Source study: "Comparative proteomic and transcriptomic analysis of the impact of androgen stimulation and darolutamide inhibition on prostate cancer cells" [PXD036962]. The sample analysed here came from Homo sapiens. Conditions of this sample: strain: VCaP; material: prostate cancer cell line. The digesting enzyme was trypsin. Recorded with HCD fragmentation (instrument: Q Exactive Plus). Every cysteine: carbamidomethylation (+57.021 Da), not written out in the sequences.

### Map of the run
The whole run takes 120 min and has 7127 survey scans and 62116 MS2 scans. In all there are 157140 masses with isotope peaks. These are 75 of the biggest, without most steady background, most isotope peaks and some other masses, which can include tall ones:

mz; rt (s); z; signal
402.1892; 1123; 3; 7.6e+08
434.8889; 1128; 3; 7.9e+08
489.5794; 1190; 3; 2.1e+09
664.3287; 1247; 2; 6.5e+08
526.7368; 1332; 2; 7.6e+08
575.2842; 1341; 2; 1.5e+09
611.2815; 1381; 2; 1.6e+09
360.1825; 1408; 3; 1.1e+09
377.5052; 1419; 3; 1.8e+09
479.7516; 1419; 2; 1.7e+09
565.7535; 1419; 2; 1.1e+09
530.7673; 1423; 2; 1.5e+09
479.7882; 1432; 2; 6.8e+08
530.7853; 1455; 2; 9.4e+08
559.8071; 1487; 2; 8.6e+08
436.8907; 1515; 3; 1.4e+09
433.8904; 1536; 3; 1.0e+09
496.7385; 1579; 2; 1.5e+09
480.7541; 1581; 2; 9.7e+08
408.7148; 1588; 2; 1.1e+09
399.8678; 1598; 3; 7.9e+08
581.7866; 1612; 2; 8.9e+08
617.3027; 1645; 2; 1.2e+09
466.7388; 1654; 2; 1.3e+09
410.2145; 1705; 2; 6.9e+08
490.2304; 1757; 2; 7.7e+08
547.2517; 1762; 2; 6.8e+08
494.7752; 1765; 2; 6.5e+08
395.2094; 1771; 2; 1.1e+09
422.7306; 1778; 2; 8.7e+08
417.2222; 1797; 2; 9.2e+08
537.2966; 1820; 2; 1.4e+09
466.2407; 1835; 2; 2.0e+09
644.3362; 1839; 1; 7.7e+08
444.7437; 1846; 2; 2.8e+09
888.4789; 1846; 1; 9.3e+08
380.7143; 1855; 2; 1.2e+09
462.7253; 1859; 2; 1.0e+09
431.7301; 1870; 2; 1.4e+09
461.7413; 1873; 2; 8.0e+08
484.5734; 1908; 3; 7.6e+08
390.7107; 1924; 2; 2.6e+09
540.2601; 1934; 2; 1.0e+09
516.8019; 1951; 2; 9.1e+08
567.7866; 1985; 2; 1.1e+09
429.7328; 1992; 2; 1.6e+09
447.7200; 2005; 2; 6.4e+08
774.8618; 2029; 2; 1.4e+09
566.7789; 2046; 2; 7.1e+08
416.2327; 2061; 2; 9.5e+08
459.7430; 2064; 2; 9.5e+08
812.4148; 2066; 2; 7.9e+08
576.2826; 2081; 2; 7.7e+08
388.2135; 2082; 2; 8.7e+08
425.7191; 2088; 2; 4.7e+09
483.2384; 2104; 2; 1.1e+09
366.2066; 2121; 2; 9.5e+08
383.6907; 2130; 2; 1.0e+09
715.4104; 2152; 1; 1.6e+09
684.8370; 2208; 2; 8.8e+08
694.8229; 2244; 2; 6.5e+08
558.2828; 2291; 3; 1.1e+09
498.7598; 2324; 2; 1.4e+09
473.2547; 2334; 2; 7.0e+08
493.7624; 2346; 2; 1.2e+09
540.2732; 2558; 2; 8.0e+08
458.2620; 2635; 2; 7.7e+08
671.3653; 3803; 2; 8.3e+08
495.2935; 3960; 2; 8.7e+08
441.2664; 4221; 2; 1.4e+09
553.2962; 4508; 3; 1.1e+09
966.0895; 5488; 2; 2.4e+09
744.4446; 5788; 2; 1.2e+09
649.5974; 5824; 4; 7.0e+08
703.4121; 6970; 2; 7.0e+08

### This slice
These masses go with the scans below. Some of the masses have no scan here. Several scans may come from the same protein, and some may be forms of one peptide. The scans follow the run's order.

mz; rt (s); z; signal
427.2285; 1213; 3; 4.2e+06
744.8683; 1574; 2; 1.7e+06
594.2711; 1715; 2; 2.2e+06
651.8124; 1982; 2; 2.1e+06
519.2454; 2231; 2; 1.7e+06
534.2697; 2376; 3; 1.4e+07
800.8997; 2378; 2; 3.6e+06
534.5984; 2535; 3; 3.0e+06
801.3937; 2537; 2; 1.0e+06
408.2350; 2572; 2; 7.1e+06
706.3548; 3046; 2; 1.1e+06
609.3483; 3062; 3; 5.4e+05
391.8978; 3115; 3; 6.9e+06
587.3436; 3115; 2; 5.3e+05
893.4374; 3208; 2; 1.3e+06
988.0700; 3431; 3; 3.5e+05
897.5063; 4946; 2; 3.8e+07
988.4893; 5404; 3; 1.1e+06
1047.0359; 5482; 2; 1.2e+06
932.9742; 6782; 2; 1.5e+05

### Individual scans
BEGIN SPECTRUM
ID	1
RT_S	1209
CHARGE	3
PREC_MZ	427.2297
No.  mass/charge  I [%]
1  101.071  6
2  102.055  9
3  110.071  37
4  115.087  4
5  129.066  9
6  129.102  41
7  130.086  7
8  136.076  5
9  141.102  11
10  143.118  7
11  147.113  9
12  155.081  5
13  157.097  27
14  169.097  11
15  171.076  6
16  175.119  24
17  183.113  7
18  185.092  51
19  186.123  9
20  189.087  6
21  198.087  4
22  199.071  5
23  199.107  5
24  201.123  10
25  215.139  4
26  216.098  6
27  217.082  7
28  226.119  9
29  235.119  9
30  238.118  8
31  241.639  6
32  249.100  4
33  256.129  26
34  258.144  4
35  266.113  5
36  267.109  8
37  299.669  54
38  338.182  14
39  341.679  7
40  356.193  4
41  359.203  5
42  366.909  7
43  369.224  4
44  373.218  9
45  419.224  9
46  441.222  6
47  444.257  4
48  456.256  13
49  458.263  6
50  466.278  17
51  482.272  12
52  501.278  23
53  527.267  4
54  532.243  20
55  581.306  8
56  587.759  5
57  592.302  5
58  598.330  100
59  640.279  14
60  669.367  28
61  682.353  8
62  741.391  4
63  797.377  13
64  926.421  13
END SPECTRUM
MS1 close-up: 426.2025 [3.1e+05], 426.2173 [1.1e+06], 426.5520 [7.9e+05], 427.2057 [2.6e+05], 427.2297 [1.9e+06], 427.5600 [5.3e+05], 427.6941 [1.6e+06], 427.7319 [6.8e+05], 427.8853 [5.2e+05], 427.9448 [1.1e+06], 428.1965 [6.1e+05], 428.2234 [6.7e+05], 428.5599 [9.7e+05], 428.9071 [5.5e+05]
Peptide call: KSELPQDPHTK
Estimated probability: 90%
Runners-up: -
Source protein: Serine/threonine-protein phosphatase 2A 56 kDa regulatory subunit gamma isoform (PPP2R5C, Q13362)
Ions assigned: 101.071 Q immonium, 102.055 E immonium, 110.071 H immonium, 129.102 y1-H2O, 130.086 y1-NH3, 147.113 y1, 199.107 b2-NH3, 241.639 y4^2+, 458.263 b4, 482.272 y4

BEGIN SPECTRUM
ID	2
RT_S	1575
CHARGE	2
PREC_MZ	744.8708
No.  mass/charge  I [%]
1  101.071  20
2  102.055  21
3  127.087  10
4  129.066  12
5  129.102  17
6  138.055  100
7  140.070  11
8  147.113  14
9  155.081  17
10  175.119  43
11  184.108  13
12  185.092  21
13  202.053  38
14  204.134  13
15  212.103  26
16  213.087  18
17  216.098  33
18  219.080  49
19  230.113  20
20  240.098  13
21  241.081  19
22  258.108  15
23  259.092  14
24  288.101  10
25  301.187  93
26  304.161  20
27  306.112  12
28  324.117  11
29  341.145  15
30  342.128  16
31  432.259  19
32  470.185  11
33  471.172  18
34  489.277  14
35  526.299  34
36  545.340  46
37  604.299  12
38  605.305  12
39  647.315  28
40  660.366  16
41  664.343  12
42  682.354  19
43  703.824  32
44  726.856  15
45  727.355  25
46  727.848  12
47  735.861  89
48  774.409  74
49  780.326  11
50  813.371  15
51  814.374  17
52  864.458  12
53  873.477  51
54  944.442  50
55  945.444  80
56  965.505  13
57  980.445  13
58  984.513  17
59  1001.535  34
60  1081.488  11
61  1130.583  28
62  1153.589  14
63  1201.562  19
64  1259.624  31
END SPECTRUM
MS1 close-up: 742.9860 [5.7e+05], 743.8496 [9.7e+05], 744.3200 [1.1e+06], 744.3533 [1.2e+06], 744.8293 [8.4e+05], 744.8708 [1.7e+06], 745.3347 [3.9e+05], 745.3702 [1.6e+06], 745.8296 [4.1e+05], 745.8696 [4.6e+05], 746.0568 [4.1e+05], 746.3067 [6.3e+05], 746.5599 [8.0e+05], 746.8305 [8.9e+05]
Peptide call: QTEEQVNDLKER
Estimated probability: 99%
Runners-up: -
Source protein: Nucleoprotein TPR (TPR, P12270)
Ions assigned: 101.071 a1, 102.055 E immonium, 175.119 y1, 212.103 b2-H2O, 213.087 b2-NH3, 230.113 b2, 304.161 y2, 341.145 b3-H2O, 342.128 b3-NH3, 432.259 y3, 470.185 b4-H2O, 471.172 b4-NH3, 545.340 y4, 660.366 y5, 735.861 p-H2O^2+, 774.409 y6, 873.477 y7, 984.513 y8-NH3, 1001.535 y8, 1130.583 y9, 1259.624 y10

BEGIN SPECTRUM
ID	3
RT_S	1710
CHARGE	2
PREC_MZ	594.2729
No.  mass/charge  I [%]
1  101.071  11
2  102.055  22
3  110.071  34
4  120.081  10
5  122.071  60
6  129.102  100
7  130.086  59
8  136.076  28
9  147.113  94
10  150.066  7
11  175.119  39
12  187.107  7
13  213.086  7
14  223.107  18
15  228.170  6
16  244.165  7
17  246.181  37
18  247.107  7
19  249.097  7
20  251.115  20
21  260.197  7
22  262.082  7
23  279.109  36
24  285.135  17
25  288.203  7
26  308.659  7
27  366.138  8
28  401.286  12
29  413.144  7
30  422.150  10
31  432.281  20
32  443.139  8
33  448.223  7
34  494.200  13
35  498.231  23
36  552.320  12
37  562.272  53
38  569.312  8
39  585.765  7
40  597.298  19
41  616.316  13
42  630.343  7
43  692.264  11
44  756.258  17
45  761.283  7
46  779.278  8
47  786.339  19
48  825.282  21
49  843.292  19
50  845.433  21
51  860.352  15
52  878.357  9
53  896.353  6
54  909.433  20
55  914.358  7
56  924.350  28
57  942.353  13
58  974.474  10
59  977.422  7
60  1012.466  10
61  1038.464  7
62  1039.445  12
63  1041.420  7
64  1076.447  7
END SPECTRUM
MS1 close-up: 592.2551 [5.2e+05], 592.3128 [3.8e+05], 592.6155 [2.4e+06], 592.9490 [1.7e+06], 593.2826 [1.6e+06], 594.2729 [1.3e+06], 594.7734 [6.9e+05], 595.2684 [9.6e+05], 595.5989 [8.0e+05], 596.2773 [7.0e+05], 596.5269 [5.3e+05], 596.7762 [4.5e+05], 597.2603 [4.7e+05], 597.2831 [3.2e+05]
Peptide call: no confident match

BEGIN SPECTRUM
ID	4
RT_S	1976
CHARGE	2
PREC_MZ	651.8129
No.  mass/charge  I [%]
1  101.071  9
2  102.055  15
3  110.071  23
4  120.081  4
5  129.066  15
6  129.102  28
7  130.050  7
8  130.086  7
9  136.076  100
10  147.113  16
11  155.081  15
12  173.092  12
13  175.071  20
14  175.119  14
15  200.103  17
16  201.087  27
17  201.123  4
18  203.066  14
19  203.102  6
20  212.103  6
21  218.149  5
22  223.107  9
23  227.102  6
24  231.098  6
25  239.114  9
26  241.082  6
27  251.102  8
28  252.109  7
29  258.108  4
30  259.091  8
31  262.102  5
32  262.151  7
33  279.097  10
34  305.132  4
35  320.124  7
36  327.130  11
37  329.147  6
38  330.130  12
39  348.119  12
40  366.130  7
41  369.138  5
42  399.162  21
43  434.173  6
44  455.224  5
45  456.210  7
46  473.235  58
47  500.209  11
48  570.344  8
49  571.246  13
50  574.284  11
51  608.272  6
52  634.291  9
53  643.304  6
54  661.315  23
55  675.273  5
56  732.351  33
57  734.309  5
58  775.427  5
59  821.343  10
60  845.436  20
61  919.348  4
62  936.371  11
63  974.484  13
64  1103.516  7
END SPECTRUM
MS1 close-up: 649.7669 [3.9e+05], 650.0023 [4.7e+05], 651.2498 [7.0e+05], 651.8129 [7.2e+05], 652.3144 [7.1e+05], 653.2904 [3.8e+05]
Peptide call: GAAEELASTPNDK
Estimated probability: 99%
Runners-up: -
Source protein: Protein FAM117A (FAM117A, Q9C073)
Ions assigned: 101.071 a2, 102.055 E immonium, 129.066 b2, 129.102 y1-H2O, 130.086 y1-NH3, 147.113 y1, 200.103 b3, 327.130 PND internal, 329.147 b4, 330.130 AEE internal, 455.224 y4-H2O, 456.210 y4-NH3, 473.235 y4, 574.284 y5, 643.304 p-NH3^2+, 661.315 y6, 732.351 y7, 845.436 y8, 974.484 y9, 1103.516 y10

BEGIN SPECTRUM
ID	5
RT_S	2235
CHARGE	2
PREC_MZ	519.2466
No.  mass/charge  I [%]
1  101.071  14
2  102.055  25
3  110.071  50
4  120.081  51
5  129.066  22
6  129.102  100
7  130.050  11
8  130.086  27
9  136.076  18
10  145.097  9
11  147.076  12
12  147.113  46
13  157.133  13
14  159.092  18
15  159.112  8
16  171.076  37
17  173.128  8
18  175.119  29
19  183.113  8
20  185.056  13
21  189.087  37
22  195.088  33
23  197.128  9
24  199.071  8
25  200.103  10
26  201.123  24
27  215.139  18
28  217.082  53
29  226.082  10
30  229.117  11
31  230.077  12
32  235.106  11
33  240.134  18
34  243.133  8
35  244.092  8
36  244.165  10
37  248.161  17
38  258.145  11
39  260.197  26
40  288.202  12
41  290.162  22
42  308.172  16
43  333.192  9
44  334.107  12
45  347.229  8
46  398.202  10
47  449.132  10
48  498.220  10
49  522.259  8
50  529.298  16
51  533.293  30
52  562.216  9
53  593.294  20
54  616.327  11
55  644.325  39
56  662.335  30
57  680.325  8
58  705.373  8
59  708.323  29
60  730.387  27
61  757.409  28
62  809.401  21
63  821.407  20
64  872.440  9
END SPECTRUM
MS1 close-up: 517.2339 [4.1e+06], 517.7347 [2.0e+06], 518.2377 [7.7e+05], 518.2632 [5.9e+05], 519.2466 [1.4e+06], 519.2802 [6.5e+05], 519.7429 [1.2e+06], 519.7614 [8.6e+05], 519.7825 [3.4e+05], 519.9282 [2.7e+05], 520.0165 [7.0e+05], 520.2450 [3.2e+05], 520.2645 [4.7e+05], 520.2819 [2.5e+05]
Peptide call: TDLDAM[+15.9949]DIK
Estimated probability: 99%
Runners-up: -
Source protein: Chromosome alignment-maintaining phosphoprotein 1 (CHAMP1, Q96JM3)
Ions assigned: 129.102 y1-H2O, 130.086 y1-NH3, 147.113 y1, 189.087 a2, 199.071 b2-H2O, 217.082 b2, 260.197 y2, 334.107 DAM[+15.9949] internal, 449.132 DAM[+15.9949]D internal, 498.220 b5-H2O, 522.259 y4, 529.298 y5-CH4SO, 593.294 y5, 644.325 y6-CH4SO, 708.323 y6, 757.409 y7-CH4SO, 821.407 y7, 872.440 y8-CH4SO

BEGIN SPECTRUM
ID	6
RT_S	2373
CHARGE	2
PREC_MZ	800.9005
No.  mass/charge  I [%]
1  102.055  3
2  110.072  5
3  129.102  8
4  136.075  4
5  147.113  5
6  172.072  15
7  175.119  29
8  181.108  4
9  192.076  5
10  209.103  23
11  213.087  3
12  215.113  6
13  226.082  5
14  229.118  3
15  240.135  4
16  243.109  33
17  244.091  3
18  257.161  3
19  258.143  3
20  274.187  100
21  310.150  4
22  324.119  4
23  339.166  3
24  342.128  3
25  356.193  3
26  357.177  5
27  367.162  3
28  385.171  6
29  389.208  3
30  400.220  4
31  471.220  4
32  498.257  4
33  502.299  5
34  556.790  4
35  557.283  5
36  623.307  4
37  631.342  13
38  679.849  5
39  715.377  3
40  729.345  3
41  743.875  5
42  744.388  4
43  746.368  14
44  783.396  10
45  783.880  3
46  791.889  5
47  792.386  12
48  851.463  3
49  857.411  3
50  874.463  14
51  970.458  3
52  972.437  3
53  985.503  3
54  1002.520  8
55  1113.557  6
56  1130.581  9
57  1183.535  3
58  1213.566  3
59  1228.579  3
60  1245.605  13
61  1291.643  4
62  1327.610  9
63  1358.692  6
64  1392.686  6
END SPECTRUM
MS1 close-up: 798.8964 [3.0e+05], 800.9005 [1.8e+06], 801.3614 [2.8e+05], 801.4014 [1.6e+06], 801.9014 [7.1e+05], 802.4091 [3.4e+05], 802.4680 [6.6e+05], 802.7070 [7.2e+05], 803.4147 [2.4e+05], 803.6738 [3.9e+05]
Peptide call: NGALDQQKDELDVR
Estimated probability: 99%
Runners-up: -
Source protein: Nucleoprotein TPR (TPR, P12270)
Ions assigned: 102.055 E immonium, 172.072 b2, 175.119 y1, 215.113 a3, 226.082 b3-NH3, 229.118 LD internal, 243.109 b3, 244.091 DQ internal, 257.161 y2-NH3, 274.187 y2, 339.166 b4-NH3, 356.193 b4, 357.177 LDQ internal, 471.220 b5, 502.299 y4, 556.790 y9-H2O^2+, 557.283 y9-NH3^2+, 623.307 y10^2+, 631.342 y5, 679.849 y11^2+, 729.345 y6-NH3, 743.875 y13^2+, 746.368 y6, 791.889 p-H2O^2+, 792.386 p-NH3^2+, 874.463 y7, 970.458 b9, 985.503 y8-NH3, 1002.520 y8, 1113.557 y9-NH3, 1130.581 y9, 1228.579 y10-NH3, 1245.605 y10, 1327.610 b12, 1358.692 y11

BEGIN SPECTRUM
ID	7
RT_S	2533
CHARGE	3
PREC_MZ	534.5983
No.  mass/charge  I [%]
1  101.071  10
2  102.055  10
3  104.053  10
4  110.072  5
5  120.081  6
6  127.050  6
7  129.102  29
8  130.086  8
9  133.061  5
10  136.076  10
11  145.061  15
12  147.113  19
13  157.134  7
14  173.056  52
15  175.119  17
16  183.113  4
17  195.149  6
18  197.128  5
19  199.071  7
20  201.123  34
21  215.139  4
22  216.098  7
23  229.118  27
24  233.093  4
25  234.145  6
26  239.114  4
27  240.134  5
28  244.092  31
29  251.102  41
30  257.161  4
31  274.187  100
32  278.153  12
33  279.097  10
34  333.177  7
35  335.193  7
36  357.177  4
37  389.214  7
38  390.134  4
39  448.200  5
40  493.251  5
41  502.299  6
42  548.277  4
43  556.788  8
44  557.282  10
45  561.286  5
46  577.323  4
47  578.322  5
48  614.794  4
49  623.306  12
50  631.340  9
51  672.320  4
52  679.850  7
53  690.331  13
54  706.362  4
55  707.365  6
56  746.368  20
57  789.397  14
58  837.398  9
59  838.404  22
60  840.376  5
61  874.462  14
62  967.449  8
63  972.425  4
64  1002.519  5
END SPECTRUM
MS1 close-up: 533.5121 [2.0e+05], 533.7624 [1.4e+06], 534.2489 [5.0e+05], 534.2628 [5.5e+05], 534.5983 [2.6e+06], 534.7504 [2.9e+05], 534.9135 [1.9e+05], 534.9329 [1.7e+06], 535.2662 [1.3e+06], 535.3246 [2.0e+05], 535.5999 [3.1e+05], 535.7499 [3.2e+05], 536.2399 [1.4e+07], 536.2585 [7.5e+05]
Relative to scan 6, the neutral mass is about 0.99 Da heavier. Recurring here: scan 6's y2, y4, y5, y6, y7, y8, y10^2+ and y11^2+. Moved by the same mass: that scan's b2 to 173.056, b3 to 244.092, b4 to 357.177.
Peptide call: N[+0.9840]GALDQQKDELDVR
Estimated probability: 98%
Runners-up: -
Source protein: Nucleoprotein TPR (TPR, P12270)
Ions assigned: 101.071 Q immonium, 102.055 E immonium, 145.061 a2, 173.056 b2, 175.119 y1, 201.123 LD-CO internal, 216.098 a3, 229.118 LD internal, 244.092 b3, 257.161 y2-NH3, 274.187 y2, 357.177 b4, 389.214 y3, 493.251 y8-NH3^2+, 502.299 y4, 556.788 y9-H2O^2+, 557.282 y9-NH3^2+, 614.794 y10-NH3^2+, 623.306 y10^2+, 631.340 y5, 679.850 y11^2+, 706.362 y12-H2O^2+, 746.368 y6, 838.404 b8-H2O, 874.462 y7, 1002.519 y8

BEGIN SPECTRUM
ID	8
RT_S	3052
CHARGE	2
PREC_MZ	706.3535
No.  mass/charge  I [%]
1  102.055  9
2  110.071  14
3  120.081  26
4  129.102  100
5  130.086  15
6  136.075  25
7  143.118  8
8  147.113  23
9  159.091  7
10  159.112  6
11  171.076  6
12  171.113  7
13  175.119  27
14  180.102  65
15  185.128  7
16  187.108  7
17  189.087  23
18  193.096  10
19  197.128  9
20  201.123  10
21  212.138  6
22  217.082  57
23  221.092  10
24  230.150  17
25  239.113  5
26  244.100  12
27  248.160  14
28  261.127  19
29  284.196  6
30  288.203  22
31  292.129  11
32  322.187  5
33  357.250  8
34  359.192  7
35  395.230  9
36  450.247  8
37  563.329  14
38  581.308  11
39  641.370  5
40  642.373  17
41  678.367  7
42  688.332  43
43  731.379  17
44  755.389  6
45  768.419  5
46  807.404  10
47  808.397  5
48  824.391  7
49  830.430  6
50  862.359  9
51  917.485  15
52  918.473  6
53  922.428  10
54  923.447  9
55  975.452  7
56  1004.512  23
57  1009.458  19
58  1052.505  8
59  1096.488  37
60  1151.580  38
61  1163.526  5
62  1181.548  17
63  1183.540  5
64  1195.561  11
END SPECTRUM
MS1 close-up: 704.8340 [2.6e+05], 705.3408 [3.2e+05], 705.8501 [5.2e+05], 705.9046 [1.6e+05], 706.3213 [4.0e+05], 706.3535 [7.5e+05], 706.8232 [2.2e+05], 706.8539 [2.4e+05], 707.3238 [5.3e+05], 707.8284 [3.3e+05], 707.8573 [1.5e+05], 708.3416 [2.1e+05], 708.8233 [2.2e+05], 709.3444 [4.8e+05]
Peptide call: LM[+15.9949]FSSVNSNLQR
Estimated probability: 90%
Runners-up: -
Source protein: E3 ubiquitin-protein ligase MARCHF5 (MARCHF5, Q9NX47)
Ions assigned: 120.081 F immonium, 175.119 y1, 197.128 b2-CH4SO, 261.127 b2, 731.379 y6, 917.485 y8, 1004.512 y9, 1151.580 y10
Another precursor seems to contribute: TKEEVNEWFTK [z=2] - 147.113 y1, 230.150 b2, 248.160 y2, 359.192 b3, 395.230 y3, 581.308 y4, 824.391 y6, 1052.505 y8, 1181.548 y9

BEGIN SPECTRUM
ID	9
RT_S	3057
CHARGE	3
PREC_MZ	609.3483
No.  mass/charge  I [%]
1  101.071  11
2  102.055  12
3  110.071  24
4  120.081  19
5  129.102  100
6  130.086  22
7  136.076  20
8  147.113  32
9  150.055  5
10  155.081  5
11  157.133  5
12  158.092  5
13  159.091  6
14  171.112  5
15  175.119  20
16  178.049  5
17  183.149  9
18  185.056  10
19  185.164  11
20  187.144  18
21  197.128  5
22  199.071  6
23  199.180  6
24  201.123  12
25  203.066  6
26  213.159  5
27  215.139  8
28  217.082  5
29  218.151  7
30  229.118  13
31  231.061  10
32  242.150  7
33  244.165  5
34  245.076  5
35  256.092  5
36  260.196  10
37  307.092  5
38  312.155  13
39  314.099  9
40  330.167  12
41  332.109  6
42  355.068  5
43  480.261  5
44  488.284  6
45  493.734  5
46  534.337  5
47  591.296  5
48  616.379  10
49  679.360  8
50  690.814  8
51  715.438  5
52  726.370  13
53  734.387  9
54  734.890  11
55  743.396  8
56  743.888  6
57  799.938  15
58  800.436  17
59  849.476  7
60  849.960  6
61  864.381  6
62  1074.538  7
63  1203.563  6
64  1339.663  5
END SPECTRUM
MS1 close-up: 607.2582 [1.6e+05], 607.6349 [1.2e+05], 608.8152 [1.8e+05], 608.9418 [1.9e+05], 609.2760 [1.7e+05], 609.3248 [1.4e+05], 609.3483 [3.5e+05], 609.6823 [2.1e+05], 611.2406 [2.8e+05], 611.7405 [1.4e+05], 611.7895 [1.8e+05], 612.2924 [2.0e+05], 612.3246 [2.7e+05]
Peptide call: KVLQAGSSRPWQEVLK
Estimated probability: 99%
Runners-up: -
Source protein: Angiotensin-converting enzyme (ACE, P12821)
Ions assigned: 101.071 Q immonium, 102.055 E immonium, 129.102 y1-H2O, 130.086 y1-NH3, 147.113 y1, 159.091 W immonium, 260.196 y2, 616.379 y5, 679.360 y12^2+, 734.387 b13^2+, 734.890 y13-NH3^2+, 743.396 y13^2+, 799.938 y14^2+, 800.436 y14^2+ isotope, 849.476 y15^2+

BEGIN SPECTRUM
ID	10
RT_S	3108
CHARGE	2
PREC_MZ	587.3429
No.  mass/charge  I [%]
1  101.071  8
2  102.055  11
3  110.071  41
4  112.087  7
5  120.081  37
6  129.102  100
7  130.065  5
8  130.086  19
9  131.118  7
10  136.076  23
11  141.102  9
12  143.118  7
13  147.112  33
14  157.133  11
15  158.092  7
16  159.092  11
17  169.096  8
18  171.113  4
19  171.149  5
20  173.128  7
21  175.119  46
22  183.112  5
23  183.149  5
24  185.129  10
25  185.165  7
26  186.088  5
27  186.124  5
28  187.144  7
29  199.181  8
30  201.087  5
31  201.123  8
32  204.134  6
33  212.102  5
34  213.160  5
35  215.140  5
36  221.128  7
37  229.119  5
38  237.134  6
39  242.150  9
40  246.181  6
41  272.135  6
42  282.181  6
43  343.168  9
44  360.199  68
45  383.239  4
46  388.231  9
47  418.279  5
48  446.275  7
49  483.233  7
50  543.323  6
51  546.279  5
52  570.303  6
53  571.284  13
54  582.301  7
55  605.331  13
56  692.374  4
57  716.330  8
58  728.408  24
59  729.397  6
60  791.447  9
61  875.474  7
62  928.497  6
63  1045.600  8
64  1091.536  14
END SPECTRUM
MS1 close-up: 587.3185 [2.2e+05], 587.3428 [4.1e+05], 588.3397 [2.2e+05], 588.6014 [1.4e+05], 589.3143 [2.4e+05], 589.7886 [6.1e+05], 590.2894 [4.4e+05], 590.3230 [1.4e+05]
Peptide call: KGLFPFTHVK
Estimated probability: 99%
Runners-up: -
Source protein: Crk-like protein (CRKL, P46109)
Ions assigned: 110.071 H immonium, 120.081 F immonium, 129.102 y1-H2O, 130.086 y1-NH3, 147.112 y1, 169.096 b2-NH3, 186.124 b2, 246.181 y2, 282.181 b3-NH3, 383.239 y3, 418.279 a4, 446.275 b4, 483.233 PFTH internal, 543.323 b5, 582.301 PFTHV internal, 728.408 y6, 791.447 b7, 875.474 y7, 928.497 b8

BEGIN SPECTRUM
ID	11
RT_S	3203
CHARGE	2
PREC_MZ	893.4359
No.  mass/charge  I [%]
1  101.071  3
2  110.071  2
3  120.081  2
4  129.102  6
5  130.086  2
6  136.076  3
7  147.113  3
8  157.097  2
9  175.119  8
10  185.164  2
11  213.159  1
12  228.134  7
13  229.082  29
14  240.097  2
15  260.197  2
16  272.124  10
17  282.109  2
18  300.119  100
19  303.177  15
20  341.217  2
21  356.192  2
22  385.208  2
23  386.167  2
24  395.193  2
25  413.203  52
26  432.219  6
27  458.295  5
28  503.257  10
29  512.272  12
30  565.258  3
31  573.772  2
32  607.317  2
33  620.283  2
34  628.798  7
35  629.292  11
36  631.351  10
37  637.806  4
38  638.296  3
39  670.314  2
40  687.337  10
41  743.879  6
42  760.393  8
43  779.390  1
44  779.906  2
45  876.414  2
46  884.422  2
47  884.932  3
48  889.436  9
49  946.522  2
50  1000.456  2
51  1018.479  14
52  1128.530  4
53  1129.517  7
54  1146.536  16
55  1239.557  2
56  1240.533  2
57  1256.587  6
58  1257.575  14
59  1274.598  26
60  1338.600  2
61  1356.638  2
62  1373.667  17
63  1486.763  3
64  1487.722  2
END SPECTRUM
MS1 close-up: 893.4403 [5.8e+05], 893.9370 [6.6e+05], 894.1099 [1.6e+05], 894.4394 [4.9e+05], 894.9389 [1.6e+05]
Peptide call: [+27.9949]-EAALVQQEEEKAEQR
Estimated probability: 90%
Runners-up: -
Source protein: Spliceosome associated factor 3, U4/U6 recycling protein (SART3, Q15020)
Ions assigned: 101.071 Q immonium, 175.119 y1, 185.164 LV-CO internal, 213.159 LV internal, 228.134 VQ internal, 229.082 b2, 272.124 a3, 282.109 b3-H2O, 300.119 b3, 303.177 y2, 341.217 LVQ internal, 356.192 VQQ internal, 385.208 a4, 386.167 QQE internal, 395.193 b4-H2O, 413.203 b4, 432.219 y3, 503.257 y4, 512.272 b5, 565.258 y9-NH3^2+, 573.772 y9^2+, 628.798 y10-H2O^2+, 629.292 y10-NH3^2+, 631.351 y5, 637.806 y10^2+, 687.337 y11^2+, 743.879 y12^2+, 760.393 y6, 779.390 y13^2+, 884.422 p-H2O^2+, 884.932 p-H2O^2+ isotope, 889.436 y7, 1018.479 y8, 1128.530 y9-H2O, 1129.517 y9-NH3, 1146.536 y9, 1256.587 y10-H2O, 1257.575 y10-NH3, 1274.598 y10, 1356.638 y11-NH3, 1373.667 y11

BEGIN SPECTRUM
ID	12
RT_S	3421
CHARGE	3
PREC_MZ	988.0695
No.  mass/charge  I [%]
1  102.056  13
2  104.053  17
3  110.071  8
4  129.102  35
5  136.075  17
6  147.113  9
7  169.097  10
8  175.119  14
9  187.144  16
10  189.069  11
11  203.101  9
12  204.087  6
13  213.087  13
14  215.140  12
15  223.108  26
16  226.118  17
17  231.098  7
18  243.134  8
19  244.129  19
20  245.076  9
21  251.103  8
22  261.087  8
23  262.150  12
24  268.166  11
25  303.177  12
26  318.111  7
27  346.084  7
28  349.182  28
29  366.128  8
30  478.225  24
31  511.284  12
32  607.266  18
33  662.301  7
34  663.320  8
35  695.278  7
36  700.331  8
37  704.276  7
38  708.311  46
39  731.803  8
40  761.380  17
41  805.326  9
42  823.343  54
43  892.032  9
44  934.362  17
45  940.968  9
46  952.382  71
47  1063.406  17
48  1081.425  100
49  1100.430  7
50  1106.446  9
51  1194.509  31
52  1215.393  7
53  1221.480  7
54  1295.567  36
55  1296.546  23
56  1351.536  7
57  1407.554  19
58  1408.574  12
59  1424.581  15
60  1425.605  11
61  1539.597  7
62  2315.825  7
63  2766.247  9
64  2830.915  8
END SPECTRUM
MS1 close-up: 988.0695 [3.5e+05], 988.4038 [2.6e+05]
Peptide call: SYDKPAVDDDDEGMETLEEDTEESSR
Estimated probability: 99%
Runners-up: -
Source protein: Partitioning defective 3 homolog (PARD3, Q8TEW0)
Ions assigned: 102.056 E immonium, 104.053 M immonium, 136.075 Y immonium, 169.097 PA internal, 175.119 y1, 187.144 TL-CO internal, 189.069 GM internal, 203.101 ET-CO internal, 213.087 ET-H2O internal, 215.140 TL internal, 223.108 a2, 231.098 ET internal, 243.134 LE internal, 244.129 DK internal, 245.076 DE internal, 251.103 b2, 261.087 ME internal, 262.150 y2, 268.166 PAV internal, 318.111 EGM internal, 346.084 DDD internal, 349.182 y3, 366.128 b3, 478.225 y4, 607.266 y5, 695.278 b13-H2O^2+, 704.276 b13^2+, 708.311 y6, 761.380 b7, 805.326 y7-H2O, 823.343 y7, 934.362 y8-H2O, 952.382 y8, 1063.406 y9-H2O, 1081.425 y9, 1194.509 y10, 1221.480 b11, 1295.567 y11, 1407.554 b13

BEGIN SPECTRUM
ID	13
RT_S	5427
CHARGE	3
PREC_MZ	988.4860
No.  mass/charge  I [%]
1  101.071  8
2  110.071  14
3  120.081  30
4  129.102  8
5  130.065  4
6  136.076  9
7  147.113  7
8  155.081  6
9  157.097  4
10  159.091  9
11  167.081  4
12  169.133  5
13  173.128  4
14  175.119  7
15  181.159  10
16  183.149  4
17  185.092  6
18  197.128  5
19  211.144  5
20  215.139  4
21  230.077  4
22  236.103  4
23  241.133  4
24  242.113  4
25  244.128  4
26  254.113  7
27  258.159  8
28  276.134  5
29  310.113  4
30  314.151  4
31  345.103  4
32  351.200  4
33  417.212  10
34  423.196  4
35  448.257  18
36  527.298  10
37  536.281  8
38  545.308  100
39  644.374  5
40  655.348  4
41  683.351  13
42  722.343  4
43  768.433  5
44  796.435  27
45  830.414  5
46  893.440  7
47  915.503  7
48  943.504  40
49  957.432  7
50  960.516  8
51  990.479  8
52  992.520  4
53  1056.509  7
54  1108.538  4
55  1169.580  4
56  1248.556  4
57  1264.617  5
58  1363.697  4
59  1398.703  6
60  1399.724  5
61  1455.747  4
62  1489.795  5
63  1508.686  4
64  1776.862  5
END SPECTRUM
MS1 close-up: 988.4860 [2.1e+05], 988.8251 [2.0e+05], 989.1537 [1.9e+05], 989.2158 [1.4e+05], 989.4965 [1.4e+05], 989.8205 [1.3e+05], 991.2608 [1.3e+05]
Peptide call: HGDLLFLFPSSLAGPSSEM[+15.9949]ETSVPPGFK
Estimated probability: 90%
Runners-up: -
Source protein: Nuclear protein localization protein 4 homolog (NPLOC4, Q8TAT6)
Ions assigned: 110.071 H immonium, 120.081 F immonium, 129.102 y1-H2O, 147.113 y1, 155.081 GP internal, 157.097 PS-CO internal, 167.081 PS-H2O internal, 169.133 VP-CO internal, 185.092 PS internal, 197.128 VP internal, 242.113 GPS internal, 310.113 b3, 351.200 y3, 423.196 b4, 448.257 y4, 536.281 b5, 545.308 y5, 644.374 y6, 655.348 b12-H2O^2+, 683.351 b6, 768.433 a7, 796.435 b7, 915.503 a8, 943.504 b8, 1108.538 y10, 1455.747 b14, 1508.686 y14

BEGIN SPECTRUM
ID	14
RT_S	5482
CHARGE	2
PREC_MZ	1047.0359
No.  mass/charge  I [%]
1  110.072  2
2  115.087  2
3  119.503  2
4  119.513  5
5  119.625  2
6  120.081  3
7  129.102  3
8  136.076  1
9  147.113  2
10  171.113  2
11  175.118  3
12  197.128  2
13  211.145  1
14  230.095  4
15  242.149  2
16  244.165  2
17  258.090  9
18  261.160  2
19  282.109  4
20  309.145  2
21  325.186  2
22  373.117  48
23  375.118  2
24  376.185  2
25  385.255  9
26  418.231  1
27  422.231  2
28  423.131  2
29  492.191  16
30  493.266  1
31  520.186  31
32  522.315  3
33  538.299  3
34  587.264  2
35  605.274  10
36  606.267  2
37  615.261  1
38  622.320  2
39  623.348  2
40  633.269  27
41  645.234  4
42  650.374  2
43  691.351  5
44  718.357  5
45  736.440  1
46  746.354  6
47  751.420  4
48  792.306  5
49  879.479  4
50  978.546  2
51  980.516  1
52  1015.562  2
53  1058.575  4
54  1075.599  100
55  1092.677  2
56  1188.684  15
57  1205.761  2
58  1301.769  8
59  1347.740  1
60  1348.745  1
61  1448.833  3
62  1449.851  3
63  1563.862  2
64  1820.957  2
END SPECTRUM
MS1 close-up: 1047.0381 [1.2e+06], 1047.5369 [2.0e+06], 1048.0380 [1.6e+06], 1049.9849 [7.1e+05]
Peptide call: [+27.9949]-MIPCDFLIPVQTQHPIR
Estimated probability: 90%
Runners-up: -
Source protein: Glucose-6-phosphate isomerase (GPI, P06744)
Ions assigned: 110.072 H immonium, 120.081 F immonium, 175.118 y1, 197.128 PV internal, 211.145 IP internal, 230.095 PC-CO internal, 258.090 PC internal, 261.160 FL internal, 325.186 PVQ internal, 373.117 PCD internal, 376.185 DFL internal, 385.255 y3, 423.131 CDF internal, 520.186 PCDF internal, 522.315 y4, 538.299 y9^2+, 633.269 PCDFL internal, 645.234 b5, 650.374 y5, 691.351 PVQTQH internal, 746.354 PCDFLI internal, 751.420 y6, 792.306 b6, 879.479 y7, 978.546 y8, 1058.575 y9-NH3, 1075.599 y9, 1188.684 y10, 1301.769 y11, 1448.833 y12, 1563.862 y13, 1820.957 y15

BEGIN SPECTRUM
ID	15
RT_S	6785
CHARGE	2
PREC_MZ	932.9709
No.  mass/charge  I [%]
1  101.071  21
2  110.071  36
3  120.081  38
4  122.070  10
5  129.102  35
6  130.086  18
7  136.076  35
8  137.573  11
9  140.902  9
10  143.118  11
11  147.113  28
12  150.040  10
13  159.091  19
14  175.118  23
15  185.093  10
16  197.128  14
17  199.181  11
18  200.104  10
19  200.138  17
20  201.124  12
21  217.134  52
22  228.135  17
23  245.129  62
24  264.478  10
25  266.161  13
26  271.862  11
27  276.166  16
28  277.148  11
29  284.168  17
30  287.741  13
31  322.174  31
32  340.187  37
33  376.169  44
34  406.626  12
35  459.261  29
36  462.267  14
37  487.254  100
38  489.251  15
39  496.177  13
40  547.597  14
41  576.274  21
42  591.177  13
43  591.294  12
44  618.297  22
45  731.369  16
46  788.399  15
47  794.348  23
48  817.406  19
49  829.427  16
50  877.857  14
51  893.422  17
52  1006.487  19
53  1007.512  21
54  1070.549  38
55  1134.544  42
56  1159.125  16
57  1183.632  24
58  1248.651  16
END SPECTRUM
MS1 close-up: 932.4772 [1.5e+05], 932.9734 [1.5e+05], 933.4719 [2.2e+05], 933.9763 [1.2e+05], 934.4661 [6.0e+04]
Peptide call: [+27.9949]-LTPFMLGALVAM[+15.9949]YEHK
Estimated probability: 90%
Runners-up: -
Source protein: Glucose-6-phosphate isomerase (GPI, P06744)
Ions assigned: 110.071 H immonium, 120.081 F immonium, 129.102 y1-H2O, 130.086 y1-NH3, 136.076 Y immonium, 147.113 y1, 217.134 PF-CO internal, 245.129 PF internal, 266.161 y2-H2O, 284.168 y2, 322.174 b3-H2O, 340.187 b3, 376.169 PFM internal, 459.261 a4, 487.254 b4, 489.251 PFML internal, 576.274 y4, 618.297 b5, 731.369 b6, 788.399 b7, 794.348 y6, 893.422 y7, 1006.487 y8, 1134.544 y10

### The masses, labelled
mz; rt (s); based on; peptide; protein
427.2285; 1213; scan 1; KSELPQDPHTK; PPP2R5C
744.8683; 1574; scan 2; QTEEQVNDLKER; TPR
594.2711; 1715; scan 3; no label; -
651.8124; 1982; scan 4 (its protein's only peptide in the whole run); GAAEELASTPNDK; FAM117A (rests on one peptide)
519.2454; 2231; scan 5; TDLDAM[+15.9949]DIK; CHAMP1
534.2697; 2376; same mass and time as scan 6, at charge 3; NGALDQQKDELDVR; TPR
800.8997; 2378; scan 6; NGALDQQKDELDVR; TPR
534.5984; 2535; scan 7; N[+0.9840]GALDQQKDELDVR; TPR
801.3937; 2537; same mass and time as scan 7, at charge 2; N[+0.9840]GALDQQKDELDVR; TPR
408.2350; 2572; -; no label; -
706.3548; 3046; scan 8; LM[+15.9949]FSSVNSNLQR; MARCHF5
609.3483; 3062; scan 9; KVLQAGSSRPWQEVLK; ACE
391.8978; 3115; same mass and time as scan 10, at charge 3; KGLFPFTHVK; CRKL
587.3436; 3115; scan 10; KGLFPFTHVK; CRKL
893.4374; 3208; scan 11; [+27.9949]-EAALVQQEEEKAEQR; SART3
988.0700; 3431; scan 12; SYDKPAVDDDDEGMETLEEDTEESSR; PARD3
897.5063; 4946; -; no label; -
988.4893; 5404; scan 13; HGDLLFLFPSSLAGPSSEM[+15.9949]ETSVPPGFK; NPLOC4
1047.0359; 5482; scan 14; [+27.9949]-MIPCDFLIPVQTQHPIR; GPI
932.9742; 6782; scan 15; [+27.9949]-LTPFMLGALVAM[+15.9949]YEHK; GPI

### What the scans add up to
- Scans 2, 6 and 7: 2 peptides of Nucleoprotein TPR (TPR, P12270). These scans cover residues 943-954 and 1585-1598 of its 2363 residues.
- Scans 14 and 15: 2 peptides of Glucose-6-phosphate isomerase (GPI, P06744). These scans cover residues 401-417 and 482-497 of its 558 residues.